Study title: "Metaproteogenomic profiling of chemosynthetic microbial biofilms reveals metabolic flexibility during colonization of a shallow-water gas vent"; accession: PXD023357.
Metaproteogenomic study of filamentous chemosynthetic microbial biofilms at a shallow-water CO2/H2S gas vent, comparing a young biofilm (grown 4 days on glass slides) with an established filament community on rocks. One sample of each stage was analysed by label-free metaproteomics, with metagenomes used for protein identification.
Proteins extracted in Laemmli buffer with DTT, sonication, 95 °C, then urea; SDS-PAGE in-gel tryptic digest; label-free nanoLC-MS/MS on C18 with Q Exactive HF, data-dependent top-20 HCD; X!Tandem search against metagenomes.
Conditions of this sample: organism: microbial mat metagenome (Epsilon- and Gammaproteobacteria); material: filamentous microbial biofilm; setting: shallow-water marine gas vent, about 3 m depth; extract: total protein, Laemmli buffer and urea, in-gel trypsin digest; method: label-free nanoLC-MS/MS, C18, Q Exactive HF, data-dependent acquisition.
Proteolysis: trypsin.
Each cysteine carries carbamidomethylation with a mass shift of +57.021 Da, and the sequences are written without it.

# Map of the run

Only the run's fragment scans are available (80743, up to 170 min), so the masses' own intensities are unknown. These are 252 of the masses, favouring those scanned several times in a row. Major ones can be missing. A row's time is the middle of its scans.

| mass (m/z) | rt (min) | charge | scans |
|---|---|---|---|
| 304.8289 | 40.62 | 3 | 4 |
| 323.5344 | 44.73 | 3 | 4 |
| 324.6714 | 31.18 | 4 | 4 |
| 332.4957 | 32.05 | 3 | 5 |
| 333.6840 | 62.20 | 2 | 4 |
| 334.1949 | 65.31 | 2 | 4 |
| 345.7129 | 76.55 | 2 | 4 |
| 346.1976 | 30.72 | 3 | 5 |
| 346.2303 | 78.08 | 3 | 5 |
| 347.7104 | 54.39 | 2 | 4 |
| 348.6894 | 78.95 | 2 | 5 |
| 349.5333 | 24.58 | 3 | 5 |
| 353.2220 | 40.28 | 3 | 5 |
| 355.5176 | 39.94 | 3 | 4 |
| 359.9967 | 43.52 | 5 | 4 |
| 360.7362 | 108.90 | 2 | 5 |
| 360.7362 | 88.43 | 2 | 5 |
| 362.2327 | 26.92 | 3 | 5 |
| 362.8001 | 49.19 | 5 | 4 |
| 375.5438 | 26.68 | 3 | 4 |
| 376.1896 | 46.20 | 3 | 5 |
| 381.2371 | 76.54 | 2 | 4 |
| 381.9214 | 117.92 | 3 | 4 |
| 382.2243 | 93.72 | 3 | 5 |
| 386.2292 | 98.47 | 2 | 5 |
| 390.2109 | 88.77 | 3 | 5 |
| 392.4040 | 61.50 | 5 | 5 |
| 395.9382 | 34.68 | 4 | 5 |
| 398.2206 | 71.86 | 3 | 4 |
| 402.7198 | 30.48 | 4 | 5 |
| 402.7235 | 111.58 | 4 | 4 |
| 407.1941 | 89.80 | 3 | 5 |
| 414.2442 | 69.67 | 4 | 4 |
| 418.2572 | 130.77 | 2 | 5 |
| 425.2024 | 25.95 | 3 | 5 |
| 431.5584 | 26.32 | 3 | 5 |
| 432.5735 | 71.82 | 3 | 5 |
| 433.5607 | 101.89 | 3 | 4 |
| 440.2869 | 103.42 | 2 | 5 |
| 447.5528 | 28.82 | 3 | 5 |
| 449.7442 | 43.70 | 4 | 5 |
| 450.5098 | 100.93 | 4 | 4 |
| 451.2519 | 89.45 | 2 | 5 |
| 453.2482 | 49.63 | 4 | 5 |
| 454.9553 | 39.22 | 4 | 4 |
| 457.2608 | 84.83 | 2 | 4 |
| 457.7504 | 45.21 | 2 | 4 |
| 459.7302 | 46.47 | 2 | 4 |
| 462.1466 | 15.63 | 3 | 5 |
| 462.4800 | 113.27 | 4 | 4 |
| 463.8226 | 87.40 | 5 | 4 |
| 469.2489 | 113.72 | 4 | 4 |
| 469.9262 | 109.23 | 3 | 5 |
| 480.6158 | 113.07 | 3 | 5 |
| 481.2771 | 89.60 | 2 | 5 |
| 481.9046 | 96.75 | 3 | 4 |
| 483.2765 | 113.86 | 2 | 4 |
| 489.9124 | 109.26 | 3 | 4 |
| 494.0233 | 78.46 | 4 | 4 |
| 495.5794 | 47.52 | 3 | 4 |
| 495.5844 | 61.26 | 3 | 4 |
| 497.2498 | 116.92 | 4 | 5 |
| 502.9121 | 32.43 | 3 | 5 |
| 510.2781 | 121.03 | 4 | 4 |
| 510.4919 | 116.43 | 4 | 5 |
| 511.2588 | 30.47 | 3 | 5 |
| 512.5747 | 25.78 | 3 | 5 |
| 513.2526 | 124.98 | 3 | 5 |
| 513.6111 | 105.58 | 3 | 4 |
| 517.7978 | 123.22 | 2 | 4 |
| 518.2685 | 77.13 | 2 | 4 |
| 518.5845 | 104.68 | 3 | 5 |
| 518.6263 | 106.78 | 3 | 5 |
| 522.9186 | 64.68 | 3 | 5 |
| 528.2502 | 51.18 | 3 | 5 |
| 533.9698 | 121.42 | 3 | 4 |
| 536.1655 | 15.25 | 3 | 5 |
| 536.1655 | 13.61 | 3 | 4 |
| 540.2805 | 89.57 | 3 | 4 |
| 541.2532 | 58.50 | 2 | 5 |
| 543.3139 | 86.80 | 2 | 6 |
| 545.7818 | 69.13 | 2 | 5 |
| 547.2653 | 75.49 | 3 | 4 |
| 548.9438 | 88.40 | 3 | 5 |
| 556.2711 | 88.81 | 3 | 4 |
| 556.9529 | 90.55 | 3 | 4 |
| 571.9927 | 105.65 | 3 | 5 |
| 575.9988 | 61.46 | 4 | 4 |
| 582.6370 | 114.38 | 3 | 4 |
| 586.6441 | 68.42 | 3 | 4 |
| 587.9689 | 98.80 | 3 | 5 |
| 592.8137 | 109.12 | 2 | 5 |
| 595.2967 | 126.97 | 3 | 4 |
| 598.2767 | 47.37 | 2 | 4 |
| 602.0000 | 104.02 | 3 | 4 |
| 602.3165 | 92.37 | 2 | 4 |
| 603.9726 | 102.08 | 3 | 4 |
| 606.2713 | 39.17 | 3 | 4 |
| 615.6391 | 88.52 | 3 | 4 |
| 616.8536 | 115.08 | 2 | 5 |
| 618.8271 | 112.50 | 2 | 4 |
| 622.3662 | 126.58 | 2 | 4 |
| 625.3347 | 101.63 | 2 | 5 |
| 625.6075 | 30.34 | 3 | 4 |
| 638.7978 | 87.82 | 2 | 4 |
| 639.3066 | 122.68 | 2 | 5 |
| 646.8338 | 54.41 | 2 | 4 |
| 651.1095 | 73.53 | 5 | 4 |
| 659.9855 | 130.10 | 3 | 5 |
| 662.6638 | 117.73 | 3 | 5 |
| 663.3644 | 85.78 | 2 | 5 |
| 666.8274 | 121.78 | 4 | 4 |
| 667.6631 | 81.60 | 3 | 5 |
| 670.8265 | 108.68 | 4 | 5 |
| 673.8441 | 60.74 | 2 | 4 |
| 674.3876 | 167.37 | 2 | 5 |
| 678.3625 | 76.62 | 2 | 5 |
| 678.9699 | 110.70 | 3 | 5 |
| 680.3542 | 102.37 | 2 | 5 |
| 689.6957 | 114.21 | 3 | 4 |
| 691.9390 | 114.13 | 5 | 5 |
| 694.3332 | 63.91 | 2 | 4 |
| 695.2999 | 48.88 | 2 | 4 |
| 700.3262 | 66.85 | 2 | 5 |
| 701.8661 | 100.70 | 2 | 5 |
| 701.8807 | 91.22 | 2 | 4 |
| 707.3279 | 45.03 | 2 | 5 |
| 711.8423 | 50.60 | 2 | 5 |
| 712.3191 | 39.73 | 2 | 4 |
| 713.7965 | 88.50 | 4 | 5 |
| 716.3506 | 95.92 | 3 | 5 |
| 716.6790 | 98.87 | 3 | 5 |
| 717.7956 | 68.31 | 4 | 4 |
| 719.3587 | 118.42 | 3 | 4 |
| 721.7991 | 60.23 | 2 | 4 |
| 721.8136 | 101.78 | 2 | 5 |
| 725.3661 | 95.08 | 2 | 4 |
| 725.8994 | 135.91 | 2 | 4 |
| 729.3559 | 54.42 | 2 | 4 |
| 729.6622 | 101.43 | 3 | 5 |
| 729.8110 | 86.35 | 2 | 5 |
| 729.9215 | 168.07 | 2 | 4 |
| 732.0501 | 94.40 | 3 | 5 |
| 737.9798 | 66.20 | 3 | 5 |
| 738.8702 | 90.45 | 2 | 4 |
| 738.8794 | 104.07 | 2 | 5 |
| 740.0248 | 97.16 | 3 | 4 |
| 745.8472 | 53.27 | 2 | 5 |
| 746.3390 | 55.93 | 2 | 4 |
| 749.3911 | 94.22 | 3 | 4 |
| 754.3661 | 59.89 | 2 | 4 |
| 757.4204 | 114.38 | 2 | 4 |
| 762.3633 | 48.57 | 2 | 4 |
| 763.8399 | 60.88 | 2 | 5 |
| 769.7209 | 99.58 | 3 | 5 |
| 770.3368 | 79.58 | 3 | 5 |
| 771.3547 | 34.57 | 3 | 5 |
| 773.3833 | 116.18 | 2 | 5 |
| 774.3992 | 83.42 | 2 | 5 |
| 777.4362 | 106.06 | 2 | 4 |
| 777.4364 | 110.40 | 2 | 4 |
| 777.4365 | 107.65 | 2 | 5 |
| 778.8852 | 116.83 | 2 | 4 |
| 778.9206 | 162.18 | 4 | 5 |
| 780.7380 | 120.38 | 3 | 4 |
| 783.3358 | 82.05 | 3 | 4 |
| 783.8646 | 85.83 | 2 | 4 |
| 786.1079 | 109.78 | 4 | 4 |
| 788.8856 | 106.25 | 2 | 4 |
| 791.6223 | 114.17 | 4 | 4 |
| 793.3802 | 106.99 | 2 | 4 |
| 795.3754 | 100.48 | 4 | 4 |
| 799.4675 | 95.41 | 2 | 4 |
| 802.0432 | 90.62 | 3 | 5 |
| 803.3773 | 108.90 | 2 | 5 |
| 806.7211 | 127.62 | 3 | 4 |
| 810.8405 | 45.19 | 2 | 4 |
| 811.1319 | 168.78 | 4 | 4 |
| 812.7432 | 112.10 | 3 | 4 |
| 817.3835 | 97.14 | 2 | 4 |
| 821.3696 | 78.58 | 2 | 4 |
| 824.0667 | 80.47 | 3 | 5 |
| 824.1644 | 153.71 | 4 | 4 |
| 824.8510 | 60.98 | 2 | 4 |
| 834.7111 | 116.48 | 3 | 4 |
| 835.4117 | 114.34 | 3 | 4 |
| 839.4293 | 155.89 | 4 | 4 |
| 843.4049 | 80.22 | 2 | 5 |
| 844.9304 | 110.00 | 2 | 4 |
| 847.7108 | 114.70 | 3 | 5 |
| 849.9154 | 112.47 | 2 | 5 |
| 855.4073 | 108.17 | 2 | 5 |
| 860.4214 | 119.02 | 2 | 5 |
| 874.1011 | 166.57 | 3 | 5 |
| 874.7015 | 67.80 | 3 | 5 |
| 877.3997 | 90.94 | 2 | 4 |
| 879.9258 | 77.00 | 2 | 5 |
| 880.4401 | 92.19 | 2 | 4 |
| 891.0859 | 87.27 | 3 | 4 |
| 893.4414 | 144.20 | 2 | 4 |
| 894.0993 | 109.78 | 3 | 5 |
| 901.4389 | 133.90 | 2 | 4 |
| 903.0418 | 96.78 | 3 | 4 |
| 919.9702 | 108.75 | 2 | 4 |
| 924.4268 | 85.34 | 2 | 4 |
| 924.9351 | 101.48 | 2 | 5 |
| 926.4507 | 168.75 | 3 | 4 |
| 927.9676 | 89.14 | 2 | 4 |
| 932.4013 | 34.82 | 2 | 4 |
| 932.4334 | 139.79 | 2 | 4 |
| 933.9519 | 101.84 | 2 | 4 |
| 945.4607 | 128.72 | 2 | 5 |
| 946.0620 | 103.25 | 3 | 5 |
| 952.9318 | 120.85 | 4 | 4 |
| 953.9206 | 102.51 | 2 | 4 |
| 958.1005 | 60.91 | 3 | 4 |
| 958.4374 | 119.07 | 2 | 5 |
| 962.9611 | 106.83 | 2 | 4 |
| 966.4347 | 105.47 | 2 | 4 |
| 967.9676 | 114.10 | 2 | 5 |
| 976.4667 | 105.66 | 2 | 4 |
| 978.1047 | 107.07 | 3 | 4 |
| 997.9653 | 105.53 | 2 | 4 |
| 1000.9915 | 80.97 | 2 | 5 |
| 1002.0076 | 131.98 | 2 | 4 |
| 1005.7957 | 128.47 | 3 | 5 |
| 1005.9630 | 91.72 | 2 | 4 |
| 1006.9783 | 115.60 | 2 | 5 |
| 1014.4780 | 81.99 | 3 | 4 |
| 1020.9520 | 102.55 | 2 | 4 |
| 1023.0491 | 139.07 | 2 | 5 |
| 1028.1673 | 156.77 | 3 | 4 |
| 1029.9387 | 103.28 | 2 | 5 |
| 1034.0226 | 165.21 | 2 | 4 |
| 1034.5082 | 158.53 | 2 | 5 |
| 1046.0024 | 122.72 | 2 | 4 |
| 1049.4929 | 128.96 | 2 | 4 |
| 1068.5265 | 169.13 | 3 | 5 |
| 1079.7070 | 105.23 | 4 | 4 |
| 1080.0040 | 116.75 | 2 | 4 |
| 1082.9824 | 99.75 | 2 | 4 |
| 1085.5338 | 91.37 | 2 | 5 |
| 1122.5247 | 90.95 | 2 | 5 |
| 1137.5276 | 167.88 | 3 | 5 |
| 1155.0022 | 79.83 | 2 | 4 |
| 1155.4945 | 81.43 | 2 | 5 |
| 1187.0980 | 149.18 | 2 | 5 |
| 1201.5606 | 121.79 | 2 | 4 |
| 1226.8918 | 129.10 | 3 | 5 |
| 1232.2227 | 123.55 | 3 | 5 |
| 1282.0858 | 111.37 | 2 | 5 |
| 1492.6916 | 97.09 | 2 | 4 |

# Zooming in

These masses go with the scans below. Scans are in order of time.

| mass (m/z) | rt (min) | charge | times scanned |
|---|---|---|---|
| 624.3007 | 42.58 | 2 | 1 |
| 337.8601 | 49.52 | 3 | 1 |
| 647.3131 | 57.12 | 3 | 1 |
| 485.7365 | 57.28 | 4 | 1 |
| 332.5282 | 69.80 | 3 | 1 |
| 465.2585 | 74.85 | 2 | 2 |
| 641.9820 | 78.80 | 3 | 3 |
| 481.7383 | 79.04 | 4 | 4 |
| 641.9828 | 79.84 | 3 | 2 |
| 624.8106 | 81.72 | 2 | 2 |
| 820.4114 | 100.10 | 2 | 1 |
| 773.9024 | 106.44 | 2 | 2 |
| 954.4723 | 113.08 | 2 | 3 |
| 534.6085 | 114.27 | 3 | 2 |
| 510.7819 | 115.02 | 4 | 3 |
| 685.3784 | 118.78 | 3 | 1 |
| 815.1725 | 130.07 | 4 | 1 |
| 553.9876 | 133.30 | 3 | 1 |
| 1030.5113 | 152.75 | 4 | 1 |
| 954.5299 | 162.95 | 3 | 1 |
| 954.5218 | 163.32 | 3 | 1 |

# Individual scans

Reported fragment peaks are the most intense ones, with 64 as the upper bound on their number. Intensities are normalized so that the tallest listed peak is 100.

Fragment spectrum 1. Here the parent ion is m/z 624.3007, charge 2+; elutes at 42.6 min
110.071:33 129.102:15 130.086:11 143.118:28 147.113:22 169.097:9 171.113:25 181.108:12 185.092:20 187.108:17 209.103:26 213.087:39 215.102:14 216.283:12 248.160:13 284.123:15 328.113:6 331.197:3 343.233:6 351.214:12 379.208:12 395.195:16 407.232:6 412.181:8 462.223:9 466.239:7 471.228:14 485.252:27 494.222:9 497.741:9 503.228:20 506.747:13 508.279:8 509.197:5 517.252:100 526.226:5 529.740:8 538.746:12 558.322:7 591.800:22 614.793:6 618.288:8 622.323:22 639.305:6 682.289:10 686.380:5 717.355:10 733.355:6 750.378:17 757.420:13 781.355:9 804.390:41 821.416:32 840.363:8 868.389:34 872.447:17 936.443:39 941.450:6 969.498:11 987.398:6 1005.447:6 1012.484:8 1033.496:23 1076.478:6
Candidate peptides:
1. VDPDAQNIM(ox)TK: almost certain, 99%
What each peak is: 129.102 = y1-H2O; 130.086 = y1-NH3; 147.113 = y1; 187.108 = a2; 215.102 = b2; 248.160 = y2; 284.123 = int. PDA; 328.113 = int. DPD; 331.197 = y3-CH4SO; 395.195 = y3; 412.181 = int. PDAQ; 485.252 = y9-CH4SO++; 503.228 = int. QNIM(ox); 508.279 = y4; 517.252 = y9++; 526.226 = int. PDAQN; 558.322 = y5-CH4SO; 622.323 = y5; 639.305 = int. PDAQNI; 686.380 = y6-CH4SO; 733.355 = y6-NH3; 750.378 = y6; 757.420 = y7-CH4SO; 804.390 = y7-NH3; 821.416 = y7; 872.447 = y8-CH4SO; 936.443 = y8; 969.498 = y9-CH4SO; 1033.496 = y9

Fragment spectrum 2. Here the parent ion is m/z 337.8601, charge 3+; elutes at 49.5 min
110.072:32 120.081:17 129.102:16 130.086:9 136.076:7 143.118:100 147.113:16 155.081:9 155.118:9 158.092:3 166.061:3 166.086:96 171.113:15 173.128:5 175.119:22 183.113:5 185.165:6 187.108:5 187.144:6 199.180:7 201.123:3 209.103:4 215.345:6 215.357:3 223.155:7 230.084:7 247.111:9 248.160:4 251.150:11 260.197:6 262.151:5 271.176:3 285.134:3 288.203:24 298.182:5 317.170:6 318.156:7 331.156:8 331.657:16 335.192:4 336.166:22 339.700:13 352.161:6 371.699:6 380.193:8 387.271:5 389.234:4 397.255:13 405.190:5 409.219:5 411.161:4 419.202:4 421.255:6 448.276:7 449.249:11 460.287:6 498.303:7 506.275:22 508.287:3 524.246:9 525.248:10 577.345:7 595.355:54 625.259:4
Candidate peptides:
1. GLVM(ox)PTHIK: almost certain, 99%
What each peak is: 110.072 = imm(H); 129.102 = y1-H2O; 130.086 = y1-NH3; 143.118 = a2; 147.113 = y1; 171.113 = b2; 260.197 = y2; 298.182 = y5++; 318.156 = int. PTH-H2O; 336.166 = int. PTH; 339.700 = y6-CH4SO++; 371.699 = y6++; 397.255 = y3; 449.249 = int. PTHI; 498.303 = y4; 577.345 = y5-H2O; 595.355 = y5

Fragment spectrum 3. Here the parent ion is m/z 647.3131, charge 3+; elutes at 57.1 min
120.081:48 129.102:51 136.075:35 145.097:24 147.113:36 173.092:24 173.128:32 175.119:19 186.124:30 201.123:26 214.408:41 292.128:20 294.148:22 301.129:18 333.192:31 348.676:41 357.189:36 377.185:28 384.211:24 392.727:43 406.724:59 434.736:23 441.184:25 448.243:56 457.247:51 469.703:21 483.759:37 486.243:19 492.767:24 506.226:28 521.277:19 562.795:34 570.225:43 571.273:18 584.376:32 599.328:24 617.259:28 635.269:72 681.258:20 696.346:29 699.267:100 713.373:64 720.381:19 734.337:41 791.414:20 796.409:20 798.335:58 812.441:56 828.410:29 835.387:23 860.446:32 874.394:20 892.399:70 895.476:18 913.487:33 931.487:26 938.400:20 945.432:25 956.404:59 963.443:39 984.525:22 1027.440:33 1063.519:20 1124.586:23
Candidate peptides:
1. KGHYLNVTAGTVEEM(ox)M(ox)K: almost certain, 99%
What each peak is: 129.102 = y1-H2O; 136.075 = imm(Y); 145.097 = int. TA-CO; 147.113 = y1; 173.092 = int. TA; 173.128 = int. VT-CO; 186.124 = b2; 201.123 = int. VT; 294.148 = y2; 301.129 = int. HY; 348.676 = b6-NH3++; 357.189 = b6++; 377.185 = y3-CH4SO; 406.724 = b7++; 441.184 = y3; 448.243 = b8-H2O++; 457.247 = b8++; 469.703 = y8-H2O++; 483.759 = b9-H2O++; 486.243 = b4; 492.767 = b9++; 506.226 = y4-CH4SO; 521.277 = b10++; 562.795 = b11-H2O++; 570.225 = y4; 599.328 = b5; 635.269 = y5-CH4SO; 681.258 = y5-H2O; 696.346 = b6-NH3; 699.267 = y5; 713.373 = b6; 734.337 = y6-CH4SO; 798.335 = y6; 812.441 = b7; 835.387 = y7-CH4SO; 895.476 = b8-H2O; 913.487 = b8; 938.400 = y8-H2O; 956.404 = y8; 963.443 = y9-CH4SO; 984.525 = b9; 1027.440 = y9; 1124.586 = b11-H2O

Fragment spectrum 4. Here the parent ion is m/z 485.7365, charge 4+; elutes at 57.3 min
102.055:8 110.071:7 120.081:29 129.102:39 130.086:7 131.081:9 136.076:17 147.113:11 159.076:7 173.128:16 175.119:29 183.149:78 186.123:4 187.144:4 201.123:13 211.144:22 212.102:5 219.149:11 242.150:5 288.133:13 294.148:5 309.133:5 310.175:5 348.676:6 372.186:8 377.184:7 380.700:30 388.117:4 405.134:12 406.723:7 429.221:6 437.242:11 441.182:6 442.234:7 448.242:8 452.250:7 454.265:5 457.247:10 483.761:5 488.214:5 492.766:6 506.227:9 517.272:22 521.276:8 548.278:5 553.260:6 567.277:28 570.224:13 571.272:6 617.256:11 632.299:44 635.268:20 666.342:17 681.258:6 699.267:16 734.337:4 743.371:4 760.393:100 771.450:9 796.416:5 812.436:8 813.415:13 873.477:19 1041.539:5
The same neutral mass as scan 3, in a different charge state and at about the same time. Recurring here: scan 3's b8++, b9++, b10++, y1, y2, y3, y4 and y5.
Candidate peptides:
1. KGHYLNVTAGTVEEM(ox)M(ox)K: almost certain, 99%
What each peak is: 102.055 = imm(E); 110.071 = imm(H); 129.102 = y1-H2O; 130.086 = y1-NH3; 136.076 = imm(Y); 147.113 = y1; 186.123 = b2; 294.148 = y2; 348.676 = b6-NH3++; 377.184 = y3-CH4SO; 406.723 = b7++; 441.182 = y3; 448.242 = b8-H2O++; 457.247 = b8++; 483.761 = b9-H2O++; 492.766 = b9++; 506.227 = y4-CH4SO; 521.276 = b10++; 570.224 = y4; 635.268 = y5-CH4SO; 681.258 = y5-H2O; 699.267 = y5; 734.337 = y6-CH4SO; 812.436 = b7; 1041.539 = b10

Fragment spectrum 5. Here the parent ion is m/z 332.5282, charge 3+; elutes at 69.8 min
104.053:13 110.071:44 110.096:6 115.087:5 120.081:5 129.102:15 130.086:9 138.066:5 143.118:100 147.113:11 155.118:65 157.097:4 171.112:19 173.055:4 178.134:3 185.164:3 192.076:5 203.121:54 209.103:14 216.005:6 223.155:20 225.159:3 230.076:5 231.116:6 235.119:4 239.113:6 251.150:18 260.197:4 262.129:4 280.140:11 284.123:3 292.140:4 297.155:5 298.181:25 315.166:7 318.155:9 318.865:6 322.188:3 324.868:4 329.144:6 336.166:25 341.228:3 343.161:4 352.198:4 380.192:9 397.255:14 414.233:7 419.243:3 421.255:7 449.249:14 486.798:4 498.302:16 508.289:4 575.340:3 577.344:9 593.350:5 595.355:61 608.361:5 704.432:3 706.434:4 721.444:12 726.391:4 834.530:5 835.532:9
Relative to scan 2, this peptide measures about 16.00 Da lighter. Shared peaks include that scan's b2, y1, y2, y3, y4, y5 and y5++.
Candidate peptides:
1. GLVMPTHIK: almost certain, 99%
What each peak is: 104.053 = imm(M); 110.071 = imm(H); 129.102 = y1-H2O; 130.086 = y1-NH3; 143.118 = a2; 147.113 = y1; 171.112 = b2; 203.121 = int. VM-CO; 223.155 = int. HI-CO; 231.116 = int. VM; 239.113 = int. TH; 251.150 = int. HI; 260.197 = y2; 298.181 = y5++; 318.155 = int. PTH-H2O; 336.166 = int. PTH; 352.198 = int. THI; 397.255 = y3; 449.249 = int. PTHI; 498.302 = y4; 577.344 = y5-H2O; 595.355 = y5; 726.391 = y6
Further peaks fit a co-eluting peptide: VGDGLVAAHIIARPHK (5+, m/z 331.60): 157.097 = b2; 329.144 = b4; 608.361 = y5; 721.444 = y6; 834.530 = y7

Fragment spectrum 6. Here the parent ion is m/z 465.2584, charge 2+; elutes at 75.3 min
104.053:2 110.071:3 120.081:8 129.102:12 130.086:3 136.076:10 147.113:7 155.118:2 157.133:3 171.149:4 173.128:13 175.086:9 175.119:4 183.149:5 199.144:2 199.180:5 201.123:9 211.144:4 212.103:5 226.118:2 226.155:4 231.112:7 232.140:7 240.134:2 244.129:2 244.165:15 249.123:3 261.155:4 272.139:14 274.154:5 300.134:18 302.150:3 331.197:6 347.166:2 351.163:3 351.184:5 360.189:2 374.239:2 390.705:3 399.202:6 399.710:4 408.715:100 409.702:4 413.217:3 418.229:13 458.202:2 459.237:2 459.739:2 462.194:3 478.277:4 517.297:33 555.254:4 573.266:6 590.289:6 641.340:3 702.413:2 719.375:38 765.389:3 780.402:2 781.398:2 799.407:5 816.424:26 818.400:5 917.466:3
Candidate peptides: not identified

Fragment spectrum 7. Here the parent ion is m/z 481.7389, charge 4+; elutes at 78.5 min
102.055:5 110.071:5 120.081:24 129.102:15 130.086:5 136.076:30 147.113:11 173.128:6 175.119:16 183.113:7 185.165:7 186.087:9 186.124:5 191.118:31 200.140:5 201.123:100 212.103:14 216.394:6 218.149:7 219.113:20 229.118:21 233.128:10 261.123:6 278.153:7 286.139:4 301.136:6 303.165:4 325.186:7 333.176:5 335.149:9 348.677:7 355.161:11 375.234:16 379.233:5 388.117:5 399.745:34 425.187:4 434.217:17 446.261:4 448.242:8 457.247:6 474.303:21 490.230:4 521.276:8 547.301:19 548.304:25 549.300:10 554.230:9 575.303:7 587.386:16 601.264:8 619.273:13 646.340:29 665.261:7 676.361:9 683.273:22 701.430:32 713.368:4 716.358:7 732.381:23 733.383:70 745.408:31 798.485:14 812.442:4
Compared with scan 4, the neutral mass is about 15.99 Da lighter. Shared peaks include scan 4's b2, b7, b8++, b10++ and y1. Moved by the same mass: scan 4's y2 to 278.153, y3 to 425.187, y4 to 554.230, y5 to 683.273.
Candidate peptides:
1. KGHYLNVTAGTVEEM(ox)MK: highly likely, 90%
2. KGHYLNVTAGTVEEMM(ox)K: less likely, 10%
The fragments leave the site open.
What each peak is for the leading candidate: 102.055 = imm(E); 110.071 = imm(H); 129.102 = y1-H2O; 130.086 = y1-NH3; 136.076 = imm(Y); 147.113 = y1; 186.124 = b2; 261.123 = y2-NH3; 278.153 = y2; 348.677 = b6-NH3++; 425.187 = y3; 448.242 = b8-H2O++; 457.247 = b8++; 490.230 = y4-CH4SO; 521.276 = b10++; 554.230 = y4; 619.273 = y5-CH4SO; 665.261 = y5-H2O; 683.273 = y5; 713.368 = b6; 812.442 = b7

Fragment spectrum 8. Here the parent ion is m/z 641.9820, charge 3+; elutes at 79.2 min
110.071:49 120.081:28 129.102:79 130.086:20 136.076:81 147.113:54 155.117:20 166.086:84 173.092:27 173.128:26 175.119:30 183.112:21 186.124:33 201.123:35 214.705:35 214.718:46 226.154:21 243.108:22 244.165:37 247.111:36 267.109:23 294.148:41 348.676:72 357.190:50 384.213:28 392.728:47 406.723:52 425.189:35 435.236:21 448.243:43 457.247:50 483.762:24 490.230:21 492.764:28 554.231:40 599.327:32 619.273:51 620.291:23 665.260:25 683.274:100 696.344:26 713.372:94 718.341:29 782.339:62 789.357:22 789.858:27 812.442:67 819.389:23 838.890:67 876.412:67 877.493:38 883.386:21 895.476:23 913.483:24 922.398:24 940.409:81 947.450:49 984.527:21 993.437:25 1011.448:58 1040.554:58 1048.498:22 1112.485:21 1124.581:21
The same neutral mass as scan 7, at another charge. A modification may sit on another residue here, which would move the fragments between the two sites. The peaks in common include that scan's b2, b6, b7, b8++, y1, y3, y4 and y5.
Candidate peptides:
1. KGHYLNVTAGTVEEMM(ox)K: highly likely, 90%
2. KGHYLNVTAGTVEEM(ox)MK: less likely, 5%
The fragments leave the site open.
What each peak is for the leading candidate: 110.071 = imm(H); 129.102 = y1-H2O; 130.086 = y1-NH3; 136.076 = imm(Y); 147.113 = y1; 173.092 = int. TA; 173.128 = int. VT-CO; 183.112 = int. VT-H2O; 186.124 = b2; 201.123 = int. VT; 294.148 = y2; 348.676 = b6-NH3++; 357.190 = b6++; 406.723 = b7++; 425.189 = y3; 448.243 = b8-H2O++; 457.247 = b8++; 483.762 = b9-H2O++; 490.230 = y4-CH4SO; 492.764 = b9++; 554.231 = y4; 599.327 = b5; 619.273 = y5-CH4SO; 665.260 = y5-H2O; 683.274 = y5; 696.344 = b6-NH3; 713.372 = b6; 718.341 = y6-CH4SO; 782.339 = y6; 812.442 = b7; 819.389 = y7-CH4SO; 876.412 = y8-CH4SO; 883.386 = y7; 895.476 = b8-H2O; 913.483 = b8; 922.398 = y8-H2O; 940.409 = y8; 947.450 = y9-CH4SO; 984.527 = b9; 993.437 = y9-H2O; 1011.448 = y9; 1048.498 = y10-CH4SO; 1112.485 = y10; 1124.581 = b11-H2O

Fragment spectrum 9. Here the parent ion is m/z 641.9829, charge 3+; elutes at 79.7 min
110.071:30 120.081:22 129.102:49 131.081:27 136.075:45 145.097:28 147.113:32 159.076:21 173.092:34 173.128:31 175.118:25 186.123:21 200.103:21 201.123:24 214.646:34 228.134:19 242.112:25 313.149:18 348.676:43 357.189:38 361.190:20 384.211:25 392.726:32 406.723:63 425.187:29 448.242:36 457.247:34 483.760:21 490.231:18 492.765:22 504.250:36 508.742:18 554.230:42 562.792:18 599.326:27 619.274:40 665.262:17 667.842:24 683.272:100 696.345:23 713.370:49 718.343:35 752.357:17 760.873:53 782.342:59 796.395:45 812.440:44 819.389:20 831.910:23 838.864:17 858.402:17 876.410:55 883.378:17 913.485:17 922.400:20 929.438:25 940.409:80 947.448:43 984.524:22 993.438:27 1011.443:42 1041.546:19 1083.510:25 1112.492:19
Same neutral mass as scan 7, in a different charge state. A modification may sit on another residue here, which would move the fragments between the two sites. Shared peaks include that scan's b2, b6, b7, b8++, y1, y3, y4 and y5.
Candidate peptides:
1. KGHYLNVTAGTVEEMM(ox)K: about even, 55%
2. KGHYLNVTAGTVEEM(ox)MK: about even, 40%
The fragments leave the site open.
What each peak is for the leading candidate: 110.071 = imm(H); 129.102 = y1-H2O; 131.081 = int. GT-CO; 136.075 = imm(Y); 145.097 = int. TA-CO; 147.113 = y1; 159.076 = int. GT; 173.092 = int. TA; 173.128 = int. VT-CO; 186.123 = b2; 201.123 = int. VT; 228.134 = int. LN; 348.676 = b6-NH3++; 357.189 = b6++; 361.190 = y3-CH4SO; 406.723 = b7++; 425.187 = y3; 448.242 = b8-H2O++; 457.247 = b8++; 483.760 = b9-H2O++; 490.231 = y4-CH4SO; 492.765 = b9++; 554.230 = y4; 562.792 = b11-H2O++; 599.326 = b5; 619.274 = y5-CH4SO; 665.262 = y5-H2O; 683.272 = y5; 696.345 = b6-NH3; 713.370 = b6; 718.343 = y6-CH4SO; 782.342 = y6; 812.440 = b7; 819.389 = y7-CH4SO; 876.410 = y8-CH4SO; 913.485 = b8; 922.400 = y8-H2O; 940.409 = y8; 947.448 = y9-CH4SO; 984.524 = b9; 993.438 = y9-H2O; 1011.443 = y9; 1041.546 = b10; 1112.492 = y10

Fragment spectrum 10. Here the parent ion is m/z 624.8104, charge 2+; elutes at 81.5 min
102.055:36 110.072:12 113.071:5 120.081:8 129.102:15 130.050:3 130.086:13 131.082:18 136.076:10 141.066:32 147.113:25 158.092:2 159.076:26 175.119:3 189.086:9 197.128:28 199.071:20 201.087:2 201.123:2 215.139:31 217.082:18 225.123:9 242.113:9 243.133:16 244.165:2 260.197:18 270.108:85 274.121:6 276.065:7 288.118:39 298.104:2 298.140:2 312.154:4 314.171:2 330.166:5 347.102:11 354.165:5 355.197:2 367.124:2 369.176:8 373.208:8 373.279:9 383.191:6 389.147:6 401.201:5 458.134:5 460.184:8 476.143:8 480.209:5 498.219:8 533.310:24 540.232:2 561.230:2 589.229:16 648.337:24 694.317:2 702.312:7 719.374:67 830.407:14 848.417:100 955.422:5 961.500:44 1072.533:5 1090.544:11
Candidate peptides: not identified

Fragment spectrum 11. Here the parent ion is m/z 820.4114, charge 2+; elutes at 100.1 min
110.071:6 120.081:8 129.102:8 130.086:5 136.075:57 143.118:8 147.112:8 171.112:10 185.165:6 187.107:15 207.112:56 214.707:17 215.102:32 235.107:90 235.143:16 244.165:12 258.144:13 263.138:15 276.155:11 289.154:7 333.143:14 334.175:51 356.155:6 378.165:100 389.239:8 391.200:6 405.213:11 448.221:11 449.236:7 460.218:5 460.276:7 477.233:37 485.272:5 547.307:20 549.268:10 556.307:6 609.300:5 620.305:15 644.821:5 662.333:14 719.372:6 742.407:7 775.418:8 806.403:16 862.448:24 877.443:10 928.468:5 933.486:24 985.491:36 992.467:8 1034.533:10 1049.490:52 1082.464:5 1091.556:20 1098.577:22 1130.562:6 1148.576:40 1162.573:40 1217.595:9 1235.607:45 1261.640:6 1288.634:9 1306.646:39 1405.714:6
Candidate peptides:
1. SFVASGGTASLDSAIEK: almost certain, 99%
What each peak is: 120.081 = imm(F); 129.102 = y1-H2O; 130.086 = y1-NH3; 143.118 = int. VA-CO; 147.112 = y1; 171.112 = int. VA; 207.112 = a2; 235.107 = b2; 258.144 = y2-H2O; 276.155 = y2; 334.175 = b3; 389.239 = y3; 405.213 = b4; 460.276 = y4; 547.307 = y5; 549.268 = b6; 609.300 = y13-H2O++; 644.821 = y14-H2O++; 662.333 = y6; 775.418 = y7; 862.448 = y8; 933.486 = y9; 1034.533 = y10; 1091.556 = y11; 1130.562 = y12-H2O; 1148.576 = y12; 1217.595 = y13-H2O; 1235.607 = y13; 1288.634 = y14-H2O; 1306.646 = y14; 1405.714 = y15

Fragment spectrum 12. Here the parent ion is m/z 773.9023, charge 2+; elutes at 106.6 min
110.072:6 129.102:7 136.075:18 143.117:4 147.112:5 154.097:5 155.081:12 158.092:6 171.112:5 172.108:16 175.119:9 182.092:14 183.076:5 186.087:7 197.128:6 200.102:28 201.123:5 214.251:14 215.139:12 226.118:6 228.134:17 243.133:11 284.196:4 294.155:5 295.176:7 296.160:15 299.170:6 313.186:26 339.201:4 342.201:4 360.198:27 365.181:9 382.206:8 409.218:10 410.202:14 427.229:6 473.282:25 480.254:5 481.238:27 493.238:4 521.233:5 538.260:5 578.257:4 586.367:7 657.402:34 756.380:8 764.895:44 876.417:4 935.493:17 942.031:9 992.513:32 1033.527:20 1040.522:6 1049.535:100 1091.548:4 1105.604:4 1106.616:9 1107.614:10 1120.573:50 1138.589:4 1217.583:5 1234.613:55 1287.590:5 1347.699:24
Candidate peptides:
1. QALNAGGYDAIIGGAR: almost certain, 99%
What each peak is: 136.075 = imm(Y); 143.117 = int. IG-CO; 158.092 = y1-NH3; 171.112 = int. IG; 172.108 = a2; 175.119 = y1; 182.092 = b2-H2O; 183.076 = b2-NH3; 186.087 = int. NA; 200.102 = b2; 228.134 = int. LN; 284.196 = int. IIG; 295.176 = b3-H2O; 296.160 = b3-NH3; 299.170 = int. ALN; 313.186 = b3; 360.198 = y4; 409.218 = b4-H2O; 410.202 = b4-NH3; 427.229 = b4; 473.282 = y5; 480.254 = b5-H2O; 481.238 = b5-NH3; 538.260 = b6-NH3; 586.367 = y6; 657.402 = y7; 764.895 = p-H2O++; 935.493 = y9; 992.513 = y10; 1049.535 = y11; 1120.573 = y12; 1217.583 = y13-NH3; 1234.613 = y13; 1347.699 = y14

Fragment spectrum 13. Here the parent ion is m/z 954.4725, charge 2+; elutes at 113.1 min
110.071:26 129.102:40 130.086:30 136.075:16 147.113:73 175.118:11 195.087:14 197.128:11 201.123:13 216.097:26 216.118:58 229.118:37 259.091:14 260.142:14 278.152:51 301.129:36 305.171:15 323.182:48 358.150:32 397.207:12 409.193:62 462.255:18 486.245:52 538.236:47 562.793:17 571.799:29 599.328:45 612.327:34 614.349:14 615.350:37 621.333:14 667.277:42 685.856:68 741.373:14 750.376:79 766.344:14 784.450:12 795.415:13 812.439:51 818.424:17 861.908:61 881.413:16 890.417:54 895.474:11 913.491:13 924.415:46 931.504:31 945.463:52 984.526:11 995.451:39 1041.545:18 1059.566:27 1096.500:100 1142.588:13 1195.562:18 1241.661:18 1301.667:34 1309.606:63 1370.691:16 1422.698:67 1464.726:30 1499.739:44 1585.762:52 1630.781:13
Against scan 8, the neutral mass is about 15.99 Da lighter. Recurring here: that scan's b5, b7, b8, b9 and y1. Moved by the same mass: that scan's y2 to 278.152, y3 to 409.193, y4 to 538.236, y5 to 667.277, y6 to 766.344.
Candidate peptides:
1. KGHYLNVTAGTVEEMMK: almost certain, 99%
What each peak is: 110.071 = imm(H); 129.102 = y1-H2O; 130.086 = y1-NH3; 136.075 = imm(Y); 147.113 = y1; 195.087 = int. GH; 201.123 = int. VT; 229.118 = int. VE; 259.091 = int. EE; 260.142 = y2-H2O; 278.152 = y2; 301.129 = int. HY; 305.171 = b3-H2O; 323.182 = b3; 358.150 = int. GHY; 409.193 = y3; 486.245 = b4; 538.236 = y4; 562.793 = b11-H2O++; 571.799 = b11++; 599.328 = b5; 612.327 = b12-H2O++; 621.333 = b12++; 667.277 = y5; 685.856 = b13++; 741.373 = b14-H2O++; 750.376 = b14++; 766.344 = y6; 784.450 = a7; 795.415 = b7-NH3; 812.439 = b7; 861.908 = y15++; 881.413 = b16++; 890.417 = y16++; 895.474 = b8-H2O; 913.491 = b8; 924.415 = y8; 945.463 = p-H2O++; 984.526 = b9; 995.451 = y9; 1041.545 = b10; 1096.500 = y10; 1142.588 = b11; 1195.562 = y11; 1241.661 = b12; 1309.606 = y12; 1370.691 = b13; 1422.698 = y13; 1499.739 = b14; 1585.762 = y14; 1630.781 = b15

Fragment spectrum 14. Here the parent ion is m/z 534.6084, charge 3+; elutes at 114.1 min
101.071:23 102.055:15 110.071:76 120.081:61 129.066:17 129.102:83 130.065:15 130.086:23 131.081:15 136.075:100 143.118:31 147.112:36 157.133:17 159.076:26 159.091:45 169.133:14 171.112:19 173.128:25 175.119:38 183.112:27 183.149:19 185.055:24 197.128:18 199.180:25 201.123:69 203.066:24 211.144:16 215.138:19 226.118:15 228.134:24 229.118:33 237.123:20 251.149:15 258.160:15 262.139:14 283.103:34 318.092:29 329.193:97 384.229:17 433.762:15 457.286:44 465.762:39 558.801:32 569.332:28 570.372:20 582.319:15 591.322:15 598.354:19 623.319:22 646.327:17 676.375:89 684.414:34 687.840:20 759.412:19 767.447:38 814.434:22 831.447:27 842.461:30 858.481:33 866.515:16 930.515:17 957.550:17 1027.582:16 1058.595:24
Candidate peptides:
1. GAVEEWVM(ox)NIKPGR: almost certain, 99%
What each peak is: 101.071 = a2; 102.055 = imm(E); 129.066 = b2; 159.091 = imm(W); 175.119 = y1; 228.134 = b3; 329.193 = y3; 433.762 = y8-CH4SO++; 457.286 = y4; 465.762 = y8++; 558.801 = y9++; 570.372 = y5; 591.322 = y10-CH4SO++; 623.319 = y10++; 684.414 = y6; 687.840 = y11++; 767.447 = y7-CH4SO; 831.447 = y7; 866.515 = y8-CH4SO; 930.515 = y8

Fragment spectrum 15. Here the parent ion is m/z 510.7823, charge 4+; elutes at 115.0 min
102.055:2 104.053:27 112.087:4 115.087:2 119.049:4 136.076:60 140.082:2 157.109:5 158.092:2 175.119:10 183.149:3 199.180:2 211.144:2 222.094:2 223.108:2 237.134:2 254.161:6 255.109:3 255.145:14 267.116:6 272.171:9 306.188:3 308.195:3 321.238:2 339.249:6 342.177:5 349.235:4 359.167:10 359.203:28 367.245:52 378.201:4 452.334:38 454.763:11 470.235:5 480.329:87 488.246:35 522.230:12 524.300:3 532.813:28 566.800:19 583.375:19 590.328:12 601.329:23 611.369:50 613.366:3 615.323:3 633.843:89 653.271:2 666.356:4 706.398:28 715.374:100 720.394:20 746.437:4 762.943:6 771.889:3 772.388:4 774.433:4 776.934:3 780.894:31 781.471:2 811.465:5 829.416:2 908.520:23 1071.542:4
Candidate peptides:
1. RPLIMYSDRPPLLESPR: almost certain, 99%
What each peak is: 102.055 = imm(E); 104.053 = imm(M); 112.087 = imm(R-NH3); 136.076 = imm(Y); 157.109 = y1-H2O; 158.092 = y1-NH3; 175.119 = y1; 183.149 = int. PL-CO; 211.144 = int. PL; 237.134 = b2-NH3; 254.161 = b2; 255.145 = y2-NH3; 272.171 = y2; 306.188 = b5++; 308.195 = int. PPL; 339.249 = a3; 342.177 = y3-NH3; 349.235 = b3-H2O; 359.167 = int. SDR; 359.203 = y3; 367.245 = b3; 378.201 = b9+++; 452.334 = a4; 454.763 = y8++; 470.235 = y4-H2O; 480.329 = b4; 488.246 = y4; 522.230 = int. YSDR; 524.300 = y9-NH3++; 532.813 = y9++; 566.800 = b9++; 583.375 = a5; 590.328 = y10++; 601.329 = y5; 611.369 = b5; 615.323 = b10++; 633.843 = y11++; 715.374 = y12++; 720.394 = b12++; 746.437 = a6; 771.889 = y13-H2O++; 772.388 = y13-NH3++; 774.433 = b6; 776.934 = b13++; 780.894 = y13++; 811.465 = y7; 908.520 = y8

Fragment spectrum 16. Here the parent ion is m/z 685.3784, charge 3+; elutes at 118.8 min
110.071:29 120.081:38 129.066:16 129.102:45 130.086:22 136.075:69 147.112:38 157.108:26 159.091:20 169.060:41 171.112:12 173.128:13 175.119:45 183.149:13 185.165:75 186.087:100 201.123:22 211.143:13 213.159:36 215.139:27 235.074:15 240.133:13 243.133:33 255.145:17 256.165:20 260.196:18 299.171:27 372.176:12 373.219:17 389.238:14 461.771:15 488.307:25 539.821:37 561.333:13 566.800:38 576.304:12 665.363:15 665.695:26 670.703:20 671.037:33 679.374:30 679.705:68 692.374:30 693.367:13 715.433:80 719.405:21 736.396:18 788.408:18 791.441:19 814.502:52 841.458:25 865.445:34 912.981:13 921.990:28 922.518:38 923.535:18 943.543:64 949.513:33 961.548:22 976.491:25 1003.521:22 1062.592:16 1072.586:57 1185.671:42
Candidate peptides: no peptide assigned

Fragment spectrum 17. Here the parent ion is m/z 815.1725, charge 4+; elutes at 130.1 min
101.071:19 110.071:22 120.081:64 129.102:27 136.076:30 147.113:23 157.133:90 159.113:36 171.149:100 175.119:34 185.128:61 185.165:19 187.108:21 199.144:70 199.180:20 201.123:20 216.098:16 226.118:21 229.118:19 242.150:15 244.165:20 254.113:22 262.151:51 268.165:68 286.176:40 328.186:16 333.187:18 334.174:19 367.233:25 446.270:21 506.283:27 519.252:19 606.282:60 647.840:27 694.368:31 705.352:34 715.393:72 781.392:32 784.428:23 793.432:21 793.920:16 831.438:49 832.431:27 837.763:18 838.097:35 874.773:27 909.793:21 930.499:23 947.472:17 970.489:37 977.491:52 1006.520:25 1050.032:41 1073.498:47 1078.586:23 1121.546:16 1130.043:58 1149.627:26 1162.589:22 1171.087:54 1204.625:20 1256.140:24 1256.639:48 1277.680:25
Candidate peptides:
1. VVSVFSQGINQSSSGVDKGNALINCHLLTGR: highly likely, 90%
What each peak is: 101.071 = imm(Q); 110.071 = imm(H); 120.081 = imm(F); 171.149 = a2; 175.119 = y1; 199.144 = b2; 268.165 = b3-H2O; 286.176 = b3; 333.187 = y3; 334.174 = int. SVF; 367.233 = b4-H2O; 446.270 = y4; 832.431 = y15-H2O++; 837.763 = y24+++; 838.097 = y24+++ 13C; 970.489 = y8; 1006.520 = y19++; 1050.032 = y20++; 1171.087 = y22++; 1256.140 = y24++; 1256.639 = y24++ 13C

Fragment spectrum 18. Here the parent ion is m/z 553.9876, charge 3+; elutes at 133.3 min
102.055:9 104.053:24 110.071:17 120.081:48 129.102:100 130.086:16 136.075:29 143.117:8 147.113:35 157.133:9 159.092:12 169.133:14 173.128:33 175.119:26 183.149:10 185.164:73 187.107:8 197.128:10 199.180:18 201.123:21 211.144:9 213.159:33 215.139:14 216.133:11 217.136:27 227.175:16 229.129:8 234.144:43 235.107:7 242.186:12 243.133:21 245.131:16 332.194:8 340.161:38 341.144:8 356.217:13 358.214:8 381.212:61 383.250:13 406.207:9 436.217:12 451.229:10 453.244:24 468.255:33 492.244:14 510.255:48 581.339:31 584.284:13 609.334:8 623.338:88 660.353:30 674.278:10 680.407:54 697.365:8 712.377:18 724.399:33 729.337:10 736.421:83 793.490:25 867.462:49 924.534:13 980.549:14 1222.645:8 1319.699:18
Candidate peptides: unknown

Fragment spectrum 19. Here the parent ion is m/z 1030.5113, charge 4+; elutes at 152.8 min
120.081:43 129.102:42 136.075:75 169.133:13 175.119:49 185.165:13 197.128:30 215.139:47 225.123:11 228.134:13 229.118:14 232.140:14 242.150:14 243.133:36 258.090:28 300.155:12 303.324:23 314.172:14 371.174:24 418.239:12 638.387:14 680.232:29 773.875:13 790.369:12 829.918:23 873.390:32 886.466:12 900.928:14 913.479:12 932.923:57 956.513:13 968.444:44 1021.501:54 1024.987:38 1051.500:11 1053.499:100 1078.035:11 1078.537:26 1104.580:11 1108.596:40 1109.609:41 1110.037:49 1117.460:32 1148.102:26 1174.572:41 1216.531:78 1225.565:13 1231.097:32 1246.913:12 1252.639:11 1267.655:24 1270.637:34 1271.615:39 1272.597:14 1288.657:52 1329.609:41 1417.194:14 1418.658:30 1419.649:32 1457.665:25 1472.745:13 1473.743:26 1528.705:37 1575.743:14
Candidate peptides:
1. ELGPTYIHLYTPCILEIGLAANEGLWEM(ox)KEQDKDR: highly likely, 90%
What each peak is: 136.075 = imm(Y); 175.119 = y1; 215.139 = a2; 225.123 = b2-H2O; 242.150 = int. GLA; 243.133 = b2; 258.090 = int. PC; 300.155 = b3; 371.174 = int. PCI; 418.239 = y3; 790.369 = y6; 829.918 = b14++; 886.466 = b15++; 900.928 = y15-CH4SO++; 932.923 = y15++; 968.444 = y16++; 1021.501 = y18-CH4SO++; 1024.987 = y17++; 1053.499 = y18++; 1078.035 = y19-CH4SO++; 1078.537 = y19-CH4SO++ 13C; 1110.037 = y19++; 1174.572 = y20++; 1231.097 = y21++; 1270.637 = b11-H2O; 1288.657 = b11

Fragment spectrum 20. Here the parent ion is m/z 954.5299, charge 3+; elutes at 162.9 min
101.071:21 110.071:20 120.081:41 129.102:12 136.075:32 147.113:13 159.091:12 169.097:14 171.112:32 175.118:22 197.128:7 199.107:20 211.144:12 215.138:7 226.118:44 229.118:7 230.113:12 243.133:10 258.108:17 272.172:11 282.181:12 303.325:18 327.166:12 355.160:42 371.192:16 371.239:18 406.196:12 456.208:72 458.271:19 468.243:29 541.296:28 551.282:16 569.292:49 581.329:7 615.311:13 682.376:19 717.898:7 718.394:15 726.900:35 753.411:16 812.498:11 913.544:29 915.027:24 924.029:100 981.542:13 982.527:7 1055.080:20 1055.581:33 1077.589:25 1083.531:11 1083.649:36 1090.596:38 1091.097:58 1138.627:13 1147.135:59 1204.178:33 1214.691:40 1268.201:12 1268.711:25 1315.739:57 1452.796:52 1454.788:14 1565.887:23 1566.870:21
Candidate peptides:
1. TPQEILAFDPALLHTMGITQLLSPVR: highly likely, 90%
What each peak is: 101.071 = imm(Q); 110.071 = imm(H); 120.081 = imm(F); 169.097 = int. PA; 171.112 = a2; 175.118 = y1; 197.128 = int. PV; 199.107 = b2; 215.138 = int. IT; 226.118 = int. PQ; 230.113 = int. TQ; 243.133 = int. EI; 258.108 = int. QE; 282.181 = int. PAL; 327.166 = b3; 355.160 = int. PQE; 371.192 = int. QEI; 371.239 = y3; 456.208 = b4; 458.271 = y4; 468.243 = int. PQEI; 541.296 = a5; 551.282 = b5-H2O; 569.292 = b5; 581.329 = int. PQEIL; 682.376 = b6; 717.898 = y13-H2O++; 718.394 = y13-NH3++; 726.900 = y13++; 753.411 = b7; 812.498 = y7; 913.544 = y8; 915.027 = y17-H2O++; 924.029 = y17++; 981.542 = y18++; 1055.080 = y19++; 1055.581 = y19++ 13C; 1083.649 = y10; 1090.596 = y20++; 1091.097 = y20++ 13C; 1138.627 = y21-NH3++; 1147.135 = y21++; 1214.691 = y11; 1268.201 = y23++; 1268.711 = y23++ 13C; 1315.739 = y12; 1452.796 = y13; 1565.887 = y14

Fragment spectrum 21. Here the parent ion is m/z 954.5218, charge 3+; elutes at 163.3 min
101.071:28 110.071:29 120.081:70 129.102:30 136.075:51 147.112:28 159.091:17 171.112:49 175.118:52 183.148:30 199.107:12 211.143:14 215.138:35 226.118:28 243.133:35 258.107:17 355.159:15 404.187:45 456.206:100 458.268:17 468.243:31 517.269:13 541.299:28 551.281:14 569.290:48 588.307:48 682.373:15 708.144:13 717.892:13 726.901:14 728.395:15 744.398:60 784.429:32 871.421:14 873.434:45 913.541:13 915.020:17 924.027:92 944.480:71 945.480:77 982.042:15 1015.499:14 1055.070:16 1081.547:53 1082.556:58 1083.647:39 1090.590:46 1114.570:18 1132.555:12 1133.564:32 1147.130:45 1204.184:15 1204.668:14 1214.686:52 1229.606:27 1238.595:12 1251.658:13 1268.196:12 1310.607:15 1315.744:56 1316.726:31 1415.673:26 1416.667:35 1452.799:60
Same precursor as scan 20 and at about the same time. Shared peaks include scan 20's y12, y13, y13++, y17++, y19++, y20++, y21++ and y23++.
Candidate peptides:
1. TPQEILAFDPALLHTMGITQLLSPVR: almost certain, 99%
What each peak is: 101.071 = imm(Q); 110.071 = imm(H); 120.081 = imm(F); 171.112 = a2; 175.118 = y1; 199.107 = b2; 215.138 = int. IT; 226.118 = int. PQ; 243.133 = int. EI; 258.107 = int. QE; 355.159 = int. PQE; 456.206 = b4; 458.268 = y4; 468.243 = int. PQEI; 541.299 = a5; 551.281 = b5-H2O; 569.290 = b5; 682.373 = b6; 717.892 = y13-H2O++; 726.901 = y13++; 913.541 = y8; 915.020 = y17-H2O++; 924.027 = y17++; 1015.499 = b9; 1055.070 = y19++; 1083.647 = y10; 1090.590 = y20++; 1147.130 = y21++; 1214.686 = y11; 1268.196 = y23++; 1315.744 = y12; 1452.799 = y13

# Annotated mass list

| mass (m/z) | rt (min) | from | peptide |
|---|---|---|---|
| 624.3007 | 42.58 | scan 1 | VDPDAQNIM(ox)TK |
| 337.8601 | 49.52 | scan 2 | GLVM(ox)PTHIK |
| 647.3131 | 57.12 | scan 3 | KGHYLNVTAGTVEEM(ox)M(ox)K |
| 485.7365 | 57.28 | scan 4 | KGHYLNVTAGTVEEM(ox)M(ox)K |
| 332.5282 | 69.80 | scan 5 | GLVMPTHIK |
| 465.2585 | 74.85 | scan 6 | no label |
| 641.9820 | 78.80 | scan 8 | KGHYLNVTAGTVEEMM(ox)K (site uncertain) |
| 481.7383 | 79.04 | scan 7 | KGHYLNVTAGTVEEM(ox)MK (site uncertain) |
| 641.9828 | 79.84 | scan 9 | KGHYLNVTAGTVEEMM(ox)K (site uncertain) |
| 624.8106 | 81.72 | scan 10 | no label |
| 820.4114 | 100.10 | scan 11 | SFVASGGTASLDSAIEK |
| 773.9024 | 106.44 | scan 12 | QALNAGGYDAIIGGAR |
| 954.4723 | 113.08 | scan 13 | KGHYLNVTAGTVEEMMK |
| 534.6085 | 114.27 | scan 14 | GAVEEWVM(ox)NIKPGR |
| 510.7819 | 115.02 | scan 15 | RPLIMYSDRPPLLESPR |
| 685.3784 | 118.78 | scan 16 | no label |
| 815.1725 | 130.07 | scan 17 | VVSVFSQGINQSSSGVDKGNALINCHLLTGR |
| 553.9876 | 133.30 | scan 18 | no label |
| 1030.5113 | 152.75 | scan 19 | ELGPTYIHLYTPCILEIGLAANEGLWEM(ox)KEQDKDR |
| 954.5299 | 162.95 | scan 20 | TPQEILAFDPALLHTMGITQLLSPVR |
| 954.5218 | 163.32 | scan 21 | TPQEILAFDPALLHTMGITQLLSPVR |